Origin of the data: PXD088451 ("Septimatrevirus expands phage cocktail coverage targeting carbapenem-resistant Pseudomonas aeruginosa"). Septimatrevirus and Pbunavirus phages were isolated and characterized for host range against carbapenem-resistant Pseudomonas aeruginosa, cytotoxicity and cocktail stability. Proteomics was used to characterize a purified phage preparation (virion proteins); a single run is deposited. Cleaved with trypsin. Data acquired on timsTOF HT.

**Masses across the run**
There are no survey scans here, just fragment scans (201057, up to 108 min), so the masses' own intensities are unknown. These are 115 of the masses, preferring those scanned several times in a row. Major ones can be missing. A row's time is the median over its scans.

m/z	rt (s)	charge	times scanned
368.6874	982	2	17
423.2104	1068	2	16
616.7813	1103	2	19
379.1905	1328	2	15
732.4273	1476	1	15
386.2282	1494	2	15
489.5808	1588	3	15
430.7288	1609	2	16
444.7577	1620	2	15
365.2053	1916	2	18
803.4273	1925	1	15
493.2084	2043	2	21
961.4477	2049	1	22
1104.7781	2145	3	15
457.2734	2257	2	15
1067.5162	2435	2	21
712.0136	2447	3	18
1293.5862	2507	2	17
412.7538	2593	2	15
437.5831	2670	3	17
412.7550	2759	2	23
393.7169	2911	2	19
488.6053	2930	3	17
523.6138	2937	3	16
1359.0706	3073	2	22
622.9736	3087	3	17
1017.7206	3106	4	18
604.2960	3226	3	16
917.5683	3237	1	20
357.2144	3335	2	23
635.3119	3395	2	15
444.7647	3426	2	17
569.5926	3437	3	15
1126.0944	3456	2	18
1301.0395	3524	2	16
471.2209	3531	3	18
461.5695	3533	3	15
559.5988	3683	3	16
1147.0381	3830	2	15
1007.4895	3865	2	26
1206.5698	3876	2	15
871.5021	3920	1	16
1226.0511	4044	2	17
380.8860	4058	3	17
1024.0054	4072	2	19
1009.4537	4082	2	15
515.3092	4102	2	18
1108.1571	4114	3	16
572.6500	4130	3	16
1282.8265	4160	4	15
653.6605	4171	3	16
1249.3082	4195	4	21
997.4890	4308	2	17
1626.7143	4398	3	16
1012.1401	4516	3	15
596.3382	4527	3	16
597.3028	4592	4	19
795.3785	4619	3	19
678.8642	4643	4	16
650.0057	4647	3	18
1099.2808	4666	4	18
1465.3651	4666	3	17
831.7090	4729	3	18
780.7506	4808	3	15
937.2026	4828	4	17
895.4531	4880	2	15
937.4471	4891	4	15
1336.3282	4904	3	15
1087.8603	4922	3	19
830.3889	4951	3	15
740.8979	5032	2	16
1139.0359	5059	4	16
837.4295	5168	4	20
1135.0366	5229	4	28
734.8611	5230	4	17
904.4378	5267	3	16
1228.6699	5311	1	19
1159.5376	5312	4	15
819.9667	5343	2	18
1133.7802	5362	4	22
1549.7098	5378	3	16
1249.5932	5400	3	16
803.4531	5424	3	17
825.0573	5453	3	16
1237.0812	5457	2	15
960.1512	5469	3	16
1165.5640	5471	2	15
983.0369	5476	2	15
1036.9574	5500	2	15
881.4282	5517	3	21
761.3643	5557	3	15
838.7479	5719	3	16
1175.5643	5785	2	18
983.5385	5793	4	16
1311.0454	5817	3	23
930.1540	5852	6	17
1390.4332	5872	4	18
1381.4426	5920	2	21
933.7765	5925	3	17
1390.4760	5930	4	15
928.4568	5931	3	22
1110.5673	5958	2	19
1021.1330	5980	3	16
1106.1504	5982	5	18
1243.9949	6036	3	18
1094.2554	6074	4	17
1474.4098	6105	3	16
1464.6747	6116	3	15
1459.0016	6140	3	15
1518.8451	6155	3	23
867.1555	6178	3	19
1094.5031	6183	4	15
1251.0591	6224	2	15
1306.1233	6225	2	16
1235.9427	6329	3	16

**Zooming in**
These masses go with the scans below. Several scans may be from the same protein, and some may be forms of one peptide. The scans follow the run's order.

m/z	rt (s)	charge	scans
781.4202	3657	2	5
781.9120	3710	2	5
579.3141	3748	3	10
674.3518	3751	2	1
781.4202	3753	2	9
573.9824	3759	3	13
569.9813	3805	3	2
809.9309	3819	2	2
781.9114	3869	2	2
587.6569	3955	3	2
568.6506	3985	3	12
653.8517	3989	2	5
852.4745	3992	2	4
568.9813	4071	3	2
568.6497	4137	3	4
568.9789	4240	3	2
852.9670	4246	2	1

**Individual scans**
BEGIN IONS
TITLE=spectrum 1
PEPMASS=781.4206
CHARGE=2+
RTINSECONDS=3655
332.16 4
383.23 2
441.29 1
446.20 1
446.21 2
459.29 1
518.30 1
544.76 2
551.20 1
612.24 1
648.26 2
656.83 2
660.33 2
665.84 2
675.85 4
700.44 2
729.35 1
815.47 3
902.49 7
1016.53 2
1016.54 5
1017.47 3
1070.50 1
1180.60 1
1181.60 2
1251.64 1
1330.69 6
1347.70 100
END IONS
Assignments: y12 at 1347.70, y8 at 902.49, y12-NH3 at 1330.69, y9 at 1016.54, PAY internal at 332.16, y7 at 815.47, y6 at 700.44, PAYNSD internal at 648.26, b6 at 660.33, y12-NH3^2 at 665.84, b4 at 383.23, y4-H2O at 441.29, PAYN internal at 446.20, b7-H2O at 729.35, y4 at 459.29
Candidates, best first:
* TLPAYNSDIQQALK (0.99)
From: Uncharacterized protein (A0A6M4B741, Pseudomonas phage Epa15)

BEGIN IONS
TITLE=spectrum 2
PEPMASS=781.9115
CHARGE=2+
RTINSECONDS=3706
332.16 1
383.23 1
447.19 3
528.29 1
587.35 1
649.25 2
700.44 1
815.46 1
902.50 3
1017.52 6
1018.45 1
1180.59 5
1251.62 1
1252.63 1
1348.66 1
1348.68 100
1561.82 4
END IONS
Against scan 1, this peptide measures about 0.98 Da heavier. The peaks in common include scan 1's b4, y6, y7 and y8. Moved by the same mass: scan 1's y9 to 1017.52, y12 to 1348.68.
Assignments: y12 at 1348.68, y9 at 1017.52, y10 at 1180.59, PAYN[+0.9840] internal at 447.19, y8 at 902.50, PAYN[+0.9840]SD internal at 649.25, y11 iso1 at 1252.63, y6 at 700.44, y11 at 1251.62, PAY internal at 332.16, y7 at 815.46, y5 at 587.35, b5-H2O at 528.29, b4 at 383.23
Candidates, best first:
* TLPAYN[+0.9840]SDIQQALK (0.99)
From: Uncharacterized protein (A0A6M4B741, Pseudomonas phage Epa15)

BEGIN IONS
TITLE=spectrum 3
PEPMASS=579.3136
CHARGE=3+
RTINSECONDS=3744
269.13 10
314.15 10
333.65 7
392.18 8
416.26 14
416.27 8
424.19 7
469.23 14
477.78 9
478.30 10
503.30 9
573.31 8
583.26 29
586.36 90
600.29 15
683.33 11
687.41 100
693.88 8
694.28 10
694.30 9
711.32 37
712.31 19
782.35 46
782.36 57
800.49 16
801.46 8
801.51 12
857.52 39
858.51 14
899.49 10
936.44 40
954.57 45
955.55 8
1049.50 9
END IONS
Assignments: y6 at 687.41, y5 at 586.36, b6 at 782.36, y9 at 954.57, b8 at 936.44, y8 at 857.52, b5 at 711.32, b4 at 583.26, y7 at 800.49, b3 at 469.23, y3 at 416.26, a5 at 683.33, b2-H2O at 314.15, b9 at 1049.50, b5-NH3 at 694.30, y13-H2O^2 at 693.88, precursor-H2O^3 at 573.31
Candidates, best first:
* W[+31.9898]LHNQAPGITGLIQR (0.85)
From: Uncharacterized protein (A0A6M4B741, Pseudomonas phage Epa15)

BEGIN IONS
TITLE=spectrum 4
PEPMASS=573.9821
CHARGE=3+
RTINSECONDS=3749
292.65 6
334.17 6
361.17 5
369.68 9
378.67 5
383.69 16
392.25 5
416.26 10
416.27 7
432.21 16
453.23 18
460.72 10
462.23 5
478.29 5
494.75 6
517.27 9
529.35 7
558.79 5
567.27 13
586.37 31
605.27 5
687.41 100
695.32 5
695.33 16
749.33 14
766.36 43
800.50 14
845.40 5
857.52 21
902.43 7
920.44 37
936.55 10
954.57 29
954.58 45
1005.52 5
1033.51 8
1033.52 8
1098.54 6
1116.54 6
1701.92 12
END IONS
Assignments: y6 at 687.41, b6 at 766.36, b8 at 920.44, y5 at 586.37, y9 at 954.57, y8 at 857.52, b3 at 453.23, b6^2 at 383.69, b5 at 695.33, b7^2 at 432.21, b6-NH3 at 749.33, y7 at 800.50, b4 at 567.27, y3 at 416.26, b8^2 at 460.72, b9^2 at 517.27, b9 at 1033.52, b8-H2O at 902.43, y4 at 529.35, b7-H2O at 845.40, a9 at 1005.52, b10-H2O^2 at 558.79
Candidates, best first:
* W[+15.9949]LHNQAPGITGLIQR (0.50)
* WLH[+15.9949]NQAPGITGLIQR (0.25)
From: Uncharacterized protein (A0A6M4B741, Pseudomonas phage Epa15), if the peptide is right

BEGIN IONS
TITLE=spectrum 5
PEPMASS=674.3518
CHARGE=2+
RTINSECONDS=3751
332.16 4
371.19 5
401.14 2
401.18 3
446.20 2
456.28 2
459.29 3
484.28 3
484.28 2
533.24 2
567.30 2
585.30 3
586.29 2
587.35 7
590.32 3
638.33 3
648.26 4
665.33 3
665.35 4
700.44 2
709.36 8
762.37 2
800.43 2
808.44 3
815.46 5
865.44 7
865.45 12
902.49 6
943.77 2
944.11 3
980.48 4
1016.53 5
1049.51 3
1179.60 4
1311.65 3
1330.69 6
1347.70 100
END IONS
Against scan 1, this peptide measures about 214.14 Da lighter. Shared peaks include that scan's y4, y6, y7, y8 and y9. Moved by the same mass: scan 1's b6 to 446.20 (b4 here).
Assignments: precursor at 1347.70, y5 at 587.35, y8 at 902.49, y7 at 815.46, y9 at 1016.53, b3 at 332.16, precursor-H2O^2 at 665.35, y10 at 1179.60, b6 at 648.26, y4 at 459.29, y6 at 700.44, b4 at 446.20, b5 at 533.24
Candidates, best first:
* PAYNSDIQQALK (0.99)
From: Uncharacterized protein (A0A6M4B741, Pseudomonas phage Epa15)

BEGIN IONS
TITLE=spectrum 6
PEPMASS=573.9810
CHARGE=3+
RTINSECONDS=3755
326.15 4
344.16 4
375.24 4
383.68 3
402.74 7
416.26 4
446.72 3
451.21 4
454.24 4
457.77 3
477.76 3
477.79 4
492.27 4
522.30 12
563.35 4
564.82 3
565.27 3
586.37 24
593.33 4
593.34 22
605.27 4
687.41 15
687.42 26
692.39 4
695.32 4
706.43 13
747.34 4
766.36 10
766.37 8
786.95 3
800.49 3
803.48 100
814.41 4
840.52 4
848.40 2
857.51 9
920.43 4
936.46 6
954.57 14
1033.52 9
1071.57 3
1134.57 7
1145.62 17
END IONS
Assignments: y6 at 687.42, y5 at 586.37, y9 at 954.57, b6 at 766.36, y8 at 857.51, b9 at 1033.52, b10 at 1134.57, b5 at 695.32, b8 at 920.43, y9^2 at 477.79, y3 at 416.26, b6^2 at 383.68, y7 at 800.49
Candidates, best first:
* W[+15.9949]LHNQAPGITGLIQR (0.50)
* WLH[+15.9949]NQAPGITGLIQR (0.25)
From: Uncharacterized protein (A0A6M4B741, Pseudomonas phage Epa15), if the peptide is right

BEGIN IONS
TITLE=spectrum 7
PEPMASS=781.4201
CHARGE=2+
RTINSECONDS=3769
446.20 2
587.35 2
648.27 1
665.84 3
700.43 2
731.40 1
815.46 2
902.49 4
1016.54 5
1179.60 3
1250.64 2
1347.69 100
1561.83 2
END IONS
The same precursor as scan 1, but 2 min later. The peaks in common include that scan's y6, y7, y8, y9 and y12.
Assignments: y12 at 1347.69, y9 at 1016.54, y8 at 902.49, y10 at 1179.60, y12-NH3^2 at 665.84, y7 at 815.46, precursor at 1561.83, y11 at 1250.64, y6 at 700.43, y5 at 587.35, PAYN internal at 446.20, PAYNSD internal at 648.27
Candidates, best first:
* TLPAYNSDIQQALK (0.99)
From: Uncharacterized protein (A0A6M4B741, Pseudomonas phage Epa15)

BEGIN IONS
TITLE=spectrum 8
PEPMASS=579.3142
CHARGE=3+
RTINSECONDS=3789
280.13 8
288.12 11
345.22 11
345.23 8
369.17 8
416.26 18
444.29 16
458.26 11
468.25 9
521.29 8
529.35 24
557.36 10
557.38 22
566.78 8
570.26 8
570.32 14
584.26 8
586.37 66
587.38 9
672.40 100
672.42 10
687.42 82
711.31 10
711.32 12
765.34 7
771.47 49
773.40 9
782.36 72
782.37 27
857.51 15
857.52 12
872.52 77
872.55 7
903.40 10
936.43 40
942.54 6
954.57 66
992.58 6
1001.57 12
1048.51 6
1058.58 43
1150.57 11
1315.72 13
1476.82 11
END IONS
The same precursor as scan 3. The peaks in common include scan 3's b5, b6, b8, y3, y5, y6, y8 and y9.
Assignments: y6 at 687.42, b6 at 782.36, y9 at 954.57, y5 at 586.37, b8 at 936.43, y4 at 529.35, y3 at 416.26, b5 at 711.32, y8 at 857.52, b10 at 1150.57, b10-H2O^2 at 566.78, b6-NH3 at 765.34
Candidates, best first:
* W[+31.9898]LHNQAPGITGLIQR (0.80)
From: Uncharacterized protein (A0A6M4B741, Pseudomonas phage Epa15), if the peptide is right

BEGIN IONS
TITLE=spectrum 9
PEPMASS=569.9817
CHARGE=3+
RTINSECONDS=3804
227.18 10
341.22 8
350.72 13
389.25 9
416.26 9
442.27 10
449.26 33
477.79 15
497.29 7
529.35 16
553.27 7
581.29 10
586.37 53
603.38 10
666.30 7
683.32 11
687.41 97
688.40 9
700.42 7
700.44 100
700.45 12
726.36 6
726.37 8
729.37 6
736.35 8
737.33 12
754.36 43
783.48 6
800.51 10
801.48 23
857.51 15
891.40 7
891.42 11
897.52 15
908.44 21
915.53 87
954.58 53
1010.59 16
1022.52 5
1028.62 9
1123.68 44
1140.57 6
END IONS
Relative to scan 3, this peptide measures about 28.00 Da lighter. Recurring here: scan 3's y3, y5, y6, y7, y8 and y9. Moved by the same mass: scan 3's b5 to 683.32, b6 to 754.36, b8 to 908.44.
Assignments: y6 at 687.41, y5 at 586.37, y9 at 954.58, b6 at 754.36, b8 at 908.44, y4 at 529.35, y8 at 857.51, y9^2 at 477.79, b5 at 683.32, b8-NH3 at 891.42, y7 at 800.51, LI internal at 227.18, b11-H2O^2 at 581.29, y3 at 416.26, a6 at 726.37, b6-H2O at 736.35, b5-NH3 at 666.30, b10-NH3^2 at 553.27, y7-NH3 at 783.48
Candidates, best first:
* W[+3.9949]LHNQAPGITGLIQR (0.85)
From: Uncharacterized protein (A0A6M4B741, Pseudomonas phage Epa15)

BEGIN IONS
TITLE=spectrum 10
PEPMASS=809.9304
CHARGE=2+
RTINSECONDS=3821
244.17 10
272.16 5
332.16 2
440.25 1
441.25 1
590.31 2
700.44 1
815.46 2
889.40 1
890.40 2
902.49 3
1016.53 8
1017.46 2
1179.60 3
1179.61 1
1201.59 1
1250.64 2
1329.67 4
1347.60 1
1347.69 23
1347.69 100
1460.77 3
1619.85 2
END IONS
Against scan 1, this peptide measures about 57.02 Da heavier. Shared peaks include scan 1's y6, y7, y8, y9 and y12. Moved by the same mass: scan 1's b4 to 440.25.
Assignments: y12 at 1347.69, a2 at 244.17, y9 at 1016.53, b2 at 272.16, y12-H2O at 1329.67, y13 at 1460.77, y10 at 1179.60, y8 at 902.49, y7 at 815.46, y11 at 1250.64, y10^2 at 590.31, PAY internal at 332.16, IQQA internal at 441.25, b4 at 440.25, y6 at 700.44
Candidates, best first:
* [+57.0215]-TLPAYNSDIQQALK (0.85)
From: Uncharacterized protein (A0A6M4B741, Pseudomonas phage Epa15)

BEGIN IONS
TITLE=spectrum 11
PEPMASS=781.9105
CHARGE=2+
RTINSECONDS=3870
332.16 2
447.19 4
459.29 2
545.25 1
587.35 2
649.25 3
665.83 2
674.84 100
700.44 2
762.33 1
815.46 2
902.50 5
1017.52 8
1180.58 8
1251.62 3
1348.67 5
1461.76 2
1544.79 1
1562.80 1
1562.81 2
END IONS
Same precursor as scan 2, but 3 min later. Recurring here: scan 2's y5, y6, y7, y8, y9, y10, y11 and y12.
Assignments: y12^2 at 674.84, y9 at 1017.52, y10 at 1180.58, y8 at 902.50, y12 at 1348.67, PAYN[+0.9840] internal at 447.19, y11 at 1251.62, PAYN[+0.9840]SD internal at 649.25, y7 at 815.46, y5 at 587.35, y13 at 1461.76, y6 at 700.44, y12-H2O^2 at 665.83, PAY internal at 332.16, y4 at 459.29, precursor at 1562.81
Candidates, best first:
* TLPAYN[+0.9840]SDIQQALK (0.99)
From: Uncharacterized protein (A0A6M4B741, Pseudomonas phage Epa15)

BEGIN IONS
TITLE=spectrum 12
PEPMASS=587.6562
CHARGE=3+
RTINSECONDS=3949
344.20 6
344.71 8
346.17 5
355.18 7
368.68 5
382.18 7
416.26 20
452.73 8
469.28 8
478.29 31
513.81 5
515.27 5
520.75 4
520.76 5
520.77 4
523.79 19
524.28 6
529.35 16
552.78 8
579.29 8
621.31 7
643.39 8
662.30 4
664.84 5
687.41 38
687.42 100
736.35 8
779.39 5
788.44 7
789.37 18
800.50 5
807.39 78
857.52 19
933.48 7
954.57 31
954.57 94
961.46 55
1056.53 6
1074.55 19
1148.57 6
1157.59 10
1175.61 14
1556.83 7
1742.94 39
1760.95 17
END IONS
Assignments: y6 at 687.42, y9 at 954.57, b6 at 807.39, b8 at 961.46, y3 at 416.26, y8 at 857.52, b9 at 1074.55, b6-H2O at 789.37, precursor at 1760.95, y4 at 529.35, b10 at 1175.61, b10-H2O at 1157.59, b7^2 at 452.73, b10-H2O^2 at 579.29, b5 at 736.35, y9-NH3^2 at 469.28, b9-H2O at 1056.53, b5^2 at 368.68, b12-NH3^2 at 664.84, a6 at 779.39, y7 at 800.50
Candidates, best first:
* WLH[+57.0215]NQAPGITGLIQR (0.40)
* [+57.0215]-WLHNQAPGITGLIQR (0.30)
From: Uncharacterized protein (A0A6M4B741, Pseudomonas phage Epa15), if the peptide is right

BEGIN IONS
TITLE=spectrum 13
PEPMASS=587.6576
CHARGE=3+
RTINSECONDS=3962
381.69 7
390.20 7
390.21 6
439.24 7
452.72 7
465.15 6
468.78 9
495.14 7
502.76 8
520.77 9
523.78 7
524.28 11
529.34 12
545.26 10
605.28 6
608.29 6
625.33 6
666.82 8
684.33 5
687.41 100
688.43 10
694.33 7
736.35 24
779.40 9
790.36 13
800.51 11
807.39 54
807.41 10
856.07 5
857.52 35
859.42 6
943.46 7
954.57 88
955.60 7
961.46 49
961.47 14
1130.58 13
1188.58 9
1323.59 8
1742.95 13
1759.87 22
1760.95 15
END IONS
Against scan 3, the neutral mass is about 25.03 Da heavier. The peaks in common include that scan's y6, y7, y8 and y9. Shifted by that mass: scan 3's b4 to 608.29, b5 to 736.35, b6 to 807.39, b8 to 961.46.
Assignments: y6 at 687.41, y9 at 954.57, b6 at 807.39, b8 at 961.46, y8 at 857.52, b5 at 736.35, precursor at 1760.95, b6-NH3 at 790.36, y4 at 529.34, y7 at 800.51, y9-H2O^2 at 468.78, b7^2 at 452.72, b8-H2O at 943.46, b4 at 608.29
Candidates, best first:
* [+57.0215]-WLHNQAPGITGLIQR (0.50)
* WLH[+57.0215]NQAPGITGLIQR (0.20)
From: Uncharacterized protein (A0A6M4B741, Pseudomonas phage Epa15), if the peptide is right

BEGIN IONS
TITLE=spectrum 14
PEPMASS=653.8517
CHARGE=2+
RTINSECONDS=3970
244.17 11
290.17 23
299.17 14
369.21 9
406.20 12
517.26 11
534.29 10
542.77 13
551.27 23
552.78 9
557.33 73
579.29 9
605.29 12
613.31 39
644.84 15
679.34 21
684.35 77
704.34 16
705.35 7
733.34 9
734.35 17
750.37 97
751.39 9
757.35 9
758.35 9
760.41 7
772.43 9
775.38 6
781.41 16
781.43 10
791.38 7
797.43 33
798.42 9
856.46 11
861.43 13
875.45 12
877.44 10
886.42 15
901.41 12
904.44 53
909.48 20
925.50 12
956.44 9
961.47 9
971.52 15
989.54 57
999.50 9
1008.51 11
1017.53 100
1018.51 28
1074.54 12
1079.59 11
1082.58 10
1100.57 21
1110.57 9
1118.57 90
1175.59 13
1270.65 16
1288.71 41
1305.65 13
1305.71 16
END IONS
Assignments: b9 at 1017.53, b6 at 750.37, b10 at 1118.57, y6 at 557.33, b8 at 904.44, y3 at 290.17, b4 at 551.27, b10-H2O at 1100.57, b5 at 679.34, precursor-H2O^2 at 644.84, b8-H2O at 886.42, b11 at 1175.59, PGIT internal at 369.21, b11-H2O^2 at 579.29, b6-NH3 at 733.34
Candidates, best first:
* WLHNQAPGITGL (0.99)
From: Uncharacterized protein (A0A6M4B741, Pseudomonas phage Epa15)

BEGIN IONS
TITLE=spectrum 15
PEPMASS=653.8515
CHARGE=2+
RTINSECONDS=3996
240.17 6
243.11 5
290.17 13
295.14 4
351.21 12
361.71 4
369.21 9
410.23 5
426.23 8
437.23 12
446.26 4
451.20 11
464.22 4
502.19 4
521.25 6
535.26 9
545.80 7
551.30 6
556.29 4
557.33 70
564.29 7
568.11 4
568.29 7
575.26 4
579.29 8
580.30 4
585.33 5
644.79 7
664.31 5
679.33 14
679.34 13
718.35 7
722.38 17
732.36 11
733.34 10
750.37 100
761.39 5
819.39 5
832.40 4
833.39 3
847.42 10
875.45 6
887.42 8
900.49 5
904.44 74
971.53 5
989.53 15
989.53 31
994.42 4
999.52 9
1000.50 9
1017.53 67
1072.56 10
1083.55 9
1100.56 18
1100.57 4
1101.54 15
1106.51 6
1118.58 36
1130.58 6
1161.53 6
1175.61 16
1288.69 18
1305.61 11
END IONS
Same precursor as scan 14 and at about the same time. Shared peaks include that scan's b5, b6, b8, b9, b10, b11, y3 and y6.
Assignments: b6 at 750.37, b8 at 904.44, y6 at 557.33, b9 at 1017.53, b10 at 1118.58, a9 at 989.53, a6 at 722.38, b11 at 1175.61, y10-H2O at 989.53, b10-NH3 at 1101.54, b5 at 679.33, y3 at 290.17, b3 at 437.23, HNQA internal at 451.20, b6-H2O at 732.36, b7 at 847.42, b6-NH3 at 733.34, b9-NH3 at 1000.50, PGIT internal at 369.21, b9-H2O at 999.52, b8-NH3 at 887.42, b11-H2O^2 at 579.29, PGITG internal at 426.23, NQ internal at 243.11, b10-H2O at 1100.57
Candidates, best first:
* WLHNQAPGITGL (0.99)
From: Uncharacterized protein (A0A6M4B741, Pseudomonas phage Epa15)

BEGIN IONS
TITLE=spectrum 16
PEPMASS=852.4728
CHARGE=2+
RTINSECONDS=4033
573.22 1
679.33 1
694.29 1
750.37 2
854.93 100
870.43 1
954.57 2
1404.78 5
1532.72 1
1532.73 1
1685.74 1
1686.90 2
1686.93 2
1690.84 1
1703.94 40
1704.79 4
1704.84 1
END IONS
Relative to scan 9, this peptide measures about 3.99 Da lighter. The peaks in common include that scan's y9. Moved by the same mass: that scan's b5 to 679.33, b6 to 750.37.
Assignments: precursor at 1703.94, y13 at 1404.78, y9 at 954.57, b6 at 750.37, b5 at 679.33
Candidates, best first:
* WLHNQAPGITGLIQR (0.60)
From: Uncharacterized protein (A0A6M4B741, Pseudomonas phage Epa15), if the peptide is right

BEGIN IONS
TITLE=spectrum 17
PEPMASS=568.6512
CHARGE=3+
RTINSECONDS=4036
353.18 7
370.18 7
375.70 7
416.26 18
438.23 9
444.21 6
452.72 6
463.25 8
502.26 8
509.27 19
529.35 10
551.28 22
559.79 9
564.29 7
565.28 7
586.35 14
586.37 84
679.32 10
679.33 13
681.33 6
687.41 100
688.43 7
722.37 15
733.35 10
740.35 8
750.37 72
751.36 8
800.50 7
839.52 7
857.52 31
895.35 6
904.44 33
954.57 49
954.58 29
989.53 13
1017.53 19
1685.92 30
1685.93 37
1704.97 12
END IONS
Relative to scan 9, this peptide measures about 3.99 Da lighter. The peaks in common include that scan's y3, y4, y5, y6, y7, y8 and y9. Moved by the same mass: that scan's b5 to 679.33, b6 to 750.37, b8 to 904.44.
Assignments: y6 at 687.41, y5 at 586.37, b6 at 750.37, y9 at 954.57, b8 at 904.44, y8 at 857.52, b4 at 551.28, b9^2 at 509.27, b9 at 1017.53, y3 at 416.26, a6 at 722.37, b5 at 679.33, y4 at 529.35, b6-NH3 at 733.35, b10^2 at 559.79, y7 at 800.50, y8-H2O at 839.52, b8^2 at 452.72, b8-NH3^2 at 444.21
Candidates, best first:
* WLHNQAPGITGLIQR (0.99)
From: Uncharacterized protein (A0A6M4B741, Pseudomonas phage Epa15)

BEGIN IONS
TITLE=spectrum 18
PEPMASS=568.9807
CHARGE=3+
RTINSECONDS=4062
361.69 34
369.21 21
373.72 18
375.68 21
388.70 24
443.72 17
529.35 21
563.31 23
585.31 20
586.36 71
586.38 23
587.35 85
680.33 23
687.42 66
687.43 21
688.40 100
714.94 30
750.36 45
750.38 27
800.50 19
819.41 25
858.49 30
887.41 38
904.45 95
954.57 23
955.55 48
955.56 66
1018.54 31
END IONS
Against scan 17, the neutral mass is about 0.99 Da heavier. The peaks in common include scan 17's b6 and b8. Shifted by that mass: that scan's y5 to 587.35, y6 to 688.40, y8 to 858.49, y9 to 955.56.
Assignments: y6 at 688.40, b8 at 904.45, y5 at 587.35, y9 at 955.56, b6 at 750.36, b8-NH3 at 887.41, y8 at 858.49, precursor-NH3^3 at 563.31, b6^2 at 375.68, b8-H2O^2 at 443.72
Candidates, best first:
* WLHNQAPGITGLIQ[+0.9840]R (0.65)
From: Uncharacterized protein (A0A6M4B741, Pseudomonas phage Epa15), if the peptide is right

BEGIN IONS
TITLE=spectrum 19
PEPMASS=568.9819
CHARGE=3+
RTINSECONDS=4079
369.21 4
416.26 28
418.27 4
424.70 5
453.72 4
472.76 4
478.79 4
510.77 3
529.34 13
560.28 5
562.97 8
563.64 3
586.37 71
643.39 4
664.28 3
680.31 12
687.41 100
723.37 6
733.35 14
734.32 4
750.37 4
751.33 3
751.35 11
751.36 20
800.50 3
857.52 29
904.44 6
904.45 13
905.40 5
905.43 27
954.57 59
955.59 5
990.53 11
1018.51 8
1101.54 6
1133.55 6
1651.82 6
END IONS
Relative to scan 17, the neutral mass is about 0.99 Da heavier. Shared peaks include scan 17's y3, y4, y5, y6, y7, y8 and y9. Shifted by that mass, divided by the ion's charge: scan 17's b5 to 680.31, b6 to 751.35, b8 to 905.43, b9 to 1018.51, b10^2 to 560.28.
Assignments: y6 at 687.41, y5 at 586.37, y9 at 954.57, y8 at 857.52, y3 at 416.26, b8 at 905.43, b6-H2O at 733.35, y4 at 529.34, b5 at 680.31, b6 at 751.35, b9 at 1018.51, precursor-H2O^3 at 562.97, b10-H2O at 1101.54, b7^2 at 424.70, b10^2 at 560.28, PGIT internal at 369.21, b6-NH3 at 734.32, y7 at 800.50
Candidates, best first:
* WLHN[+0.9840]QAPGITGLIQR (0.75)
* WLHNQ[+0.9840]APGITGLIQR (0.15)
From: Uncharacterized protein (A0A6M4B741, Pseudomonas phage Epa15)

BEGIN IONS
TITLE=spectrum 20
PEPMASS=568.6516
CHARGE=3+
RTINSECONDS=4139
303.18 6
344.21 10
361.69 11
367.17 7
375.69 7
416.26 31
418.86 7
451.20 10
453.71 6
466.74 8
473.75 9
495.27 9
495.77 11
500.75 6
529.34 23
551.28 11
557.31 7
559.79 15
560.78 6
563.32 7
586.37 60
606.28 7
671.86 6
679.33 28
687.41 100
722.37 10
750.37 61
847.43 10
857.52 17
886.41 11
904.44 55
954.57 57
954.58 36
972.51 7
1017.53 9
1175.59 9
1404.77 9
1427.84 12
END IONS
The same precursor as scan 17, but 2 min later. Recurring here: scan 17's b9, b10^2, y3, y4, y5, y6, y8 and y9.
Assignments: y6 at 687.41, b6 at 750.37, y5 at 586.37, y9 at 954.57, b8 at 904.44, y3 at 416.26, b5 at 679.33, y4 at 529.34, y8 at 857.52, b10^2 at 559.79, b4 at 551.28, a6 at 722.37, y6^2 at 344.21, b7 at 847.43, b9 at 1017.53, y13 at 1404.77, b11 at 1175.59, b6-NH3^2 at 367.17, b6^2 at 375.69, y2 at 303.18, b9-NH3^2 at 500.75
Candidates, best first:
* WLHNQAPGITGLIQR (0.99)
From: Uncharacterized protein (A0A6M4B741, Pseudomonas phage Epa15)

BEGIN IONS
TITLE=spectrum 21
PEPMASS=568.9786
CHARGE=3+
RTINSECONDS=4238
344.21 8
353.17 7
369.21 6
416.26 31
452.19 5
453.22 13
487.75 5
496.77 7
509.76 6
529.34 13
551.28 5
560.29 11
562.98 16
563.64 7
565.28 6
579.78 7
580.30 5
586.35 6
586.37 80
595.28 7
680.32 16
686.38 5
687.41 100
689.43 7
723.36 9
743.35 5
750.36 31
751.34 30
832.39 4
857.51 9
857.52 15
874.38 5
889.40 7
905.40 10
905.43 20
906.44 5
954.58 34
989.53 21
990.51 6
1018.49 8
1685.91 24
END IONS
Relative to scan 20, the neutral mass is about 0.98 Da heavier. Shared peaks include that scan's b4, y3, y4, y5, y6, y6^2, y8 and y9. Shifted by that mass, divided by the ion's charge: scan 20's b5 to 680.32, b6 to 751.34, b8 to 905.43, b9 to 1018.49, b10^2 to 560.29.
Assignments: y6 at 687.41, y5 at 586.37, y9 at 954.58, y3 at 416.26, b6 at 751.34, b8 at 905.43, b5 at 680.32, precursor-H2O^3 at 562.98, y8 at 857.52, b8^2 at 453.22, y4 at 529.34, b10^2 at 560.29, a6 at 723.36, b9 at 1018.49, y6^2 at 344.21, b11-H2O^2 at 579.78, PGIT internal at 369.21, a9 at 990.51, b9^2 at 509.76, b4 at 551.28, HNQ[+0.9840]A internal at 452.19
Candidates, best first:
* WLHNQ[+0.9840]APGITGLIQR (0.55)
* WLHN[+0.9840]QAPGITGLIQR (0.40)
From: Uncharacterized protein (A0A6M4B741, Pseudomonas phage Epa15)

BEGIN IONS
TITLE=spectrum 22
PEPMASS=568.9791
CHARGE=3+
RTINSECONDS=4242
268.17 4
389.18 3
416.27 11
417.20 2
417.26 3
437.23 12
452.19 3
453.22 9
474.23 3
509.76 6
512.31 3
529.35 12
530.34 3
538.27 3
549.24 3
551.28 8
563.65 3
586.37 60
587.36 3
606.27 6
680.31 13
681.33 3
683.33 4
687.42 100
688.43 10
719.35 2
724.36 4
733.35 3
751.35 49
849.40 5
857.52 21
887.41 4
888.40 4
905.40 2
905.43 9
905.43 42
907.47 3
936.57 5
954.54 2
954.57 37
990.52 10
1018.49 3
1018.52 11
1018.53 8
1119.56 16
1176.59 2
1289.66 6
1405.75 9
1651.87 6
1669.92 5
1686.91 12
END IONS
Against scan 20, the neutral mass is about 0.98 Da heavier. Shared peaks include that scan's b4, y3, y4, y5, y6, y8 and y9. Moved by the same mass: that scan's b5 to 680.31, b6 to 751.35, b8 to 905.43, b9 to 1018.52, b11 to 1176.59.
Assignments: y6 at 687.42, y5 at 586.37, b6 at 751.35, y9 at 954.57, y8 at 857.52, b10 at 1119.56, b5 at 680.31, b3 at 437.23, y4 at 529.35, b9 at 1018.52, y3 at 416.27, a9 at 990.52, b8 at 905.43, b8^2 at 453.22, y13 at 1405.75, b4 at 551.28, b9^2 at 509.76, b12 at 1289.66, y9-H2O at 936.57, b8-NH3 at 888.40, b8-H2O at 887.41, PGI internal at 268.17, b6-H2O at 733.35, y4-NH3 at 512.31, HNQ[+0.9840]A internal at 452.19, b11 at 1176.59
Candidates, best first:
* WLHNQ[+0.9840]APGITGLIQR (0.70)
* WLHN[+0.9840]QAPGITGLIQR (0.30)
From: Uncharacterized protein (A0A6M4B741, Pseudomonas phage Epa15)

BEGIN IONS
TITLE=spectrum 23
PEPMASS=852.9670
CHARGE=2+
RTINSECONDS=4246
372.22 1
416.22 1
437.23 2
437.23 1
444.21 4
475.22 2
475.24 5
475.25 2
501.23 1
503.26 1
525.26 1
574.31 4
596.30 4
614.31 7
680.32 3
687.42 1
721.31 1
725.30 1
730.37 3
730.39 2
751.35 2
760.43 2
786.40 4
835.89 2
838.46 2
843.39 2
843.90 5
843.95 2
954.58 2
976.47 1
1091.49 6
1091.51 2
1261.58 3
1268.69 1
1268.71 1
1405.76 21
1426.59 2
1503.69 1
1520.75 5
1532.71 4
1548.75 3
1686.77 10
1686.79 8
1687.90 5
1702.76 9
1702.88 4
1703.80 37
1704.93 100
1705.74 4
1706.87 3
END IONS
Assignments: precursor at 1704.93, y13 at 1405.76, b8-H2O^2 at 444.21, b5 at 680.32, b6 at 751.35, y9 at 954.58, precursor-H2O^2 at 843.95, b3 at 437.23, y6 at 687.42, y12 at 1268.69
Candidates, best first:
* WLHN[+0.9840]QAPGITGLIQR (0.45)
* WLHNQ[+0.9840]APGITGLIQR (0.10)
From: Uncharacterized protein (A0A6M4B741, Pseudomonas phage Epa15), if the peptide is right

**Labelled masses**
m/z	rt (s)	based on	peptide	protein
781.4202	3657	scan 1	TLPAYNSDIQQALK	Uncharacterized protein (A0A6M4B741)
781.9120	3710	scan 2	TLPAYN[+0.9840]SDIQQALK	Uncharacterized protein (A0A6M4B741)
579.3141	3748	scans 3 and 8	W[+31.9898]LHNQAPGITGLIQR	Uncharacterized protein (A0A6M4B741)
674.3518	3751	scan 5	PAYNSDIQQALK	Uncharacterized protein (A0A6M4B741)
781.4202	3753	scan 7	TLPAYNSDIQQALK	Uncharacterized protein (A0A6M4B741)
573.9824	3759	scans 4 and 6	W[+15.9949]LHNQAPGITGLIQR (only a guess)	Uncharacterized protein (A0A6M4B741), if the peptide is right
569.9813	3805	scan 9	W[+3.9949]LHNQAPGITGLIQR	Uncharacterized protein (A0A6M4B741)
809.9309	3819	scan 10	[+57.0215]-TLPAYNSDIQQALK	Uncharacterized protein (A0A6M4B741)
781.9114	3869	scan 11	TLPAYN[+0.9840]SDIQQALK	Uncharacterized protein (A0A6M4B741)
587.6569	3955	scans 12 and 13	[+57.0215]-WLHNQAPGITGLIQR (uncertain)	Uncharacterized protein (A0A6M4B741), if the peptide is right
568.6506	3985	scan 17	WLHNQAPGITGLIQR	Uncharacterized protein (A0A6M4B741)
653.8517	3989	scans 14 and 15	WLHNQAPGITGL	Uncharacterized protein (A0A6M4B741)
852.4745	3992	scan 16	WLHNQAPGITGLIQR (uncertain)	Uncharacterized protein (A0A6M4B741), if the peptide is right
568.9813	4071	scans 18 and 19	WLHN[+0.9840]QAPGITGLIQR (site uncertain)	Uncharacterized protein (A0A6M4B741)
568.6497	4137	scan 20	WLHNQAPGITGLIQR	Uncharacterized protein (A0A6M4B741)
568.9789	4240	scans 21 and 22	WLHNQ[+0.9840]APGITGLIQR (site uncertain)	Uncharacterized protein (A0A6M4B741)
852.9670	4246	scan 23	WLHN[+0.9840]QAPGITGLIQR (only a guess)	Uncharacterized protein (A0A6M4B741), if the peptide is right

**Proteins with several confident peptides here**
- Scans 1, 2, 3, 5, 7, 9, 10, 11, 14, 15, 17, 19, 20, 21 and 22: 4 peptides of Uncharacterized protein (A0A6M4B741, Pseudomonas phage Epa15). These scans cover residues 2-30 of its 504 residues. Scans 4, 6, 8, 12, 13, 16, 18 and 23 may belong here too.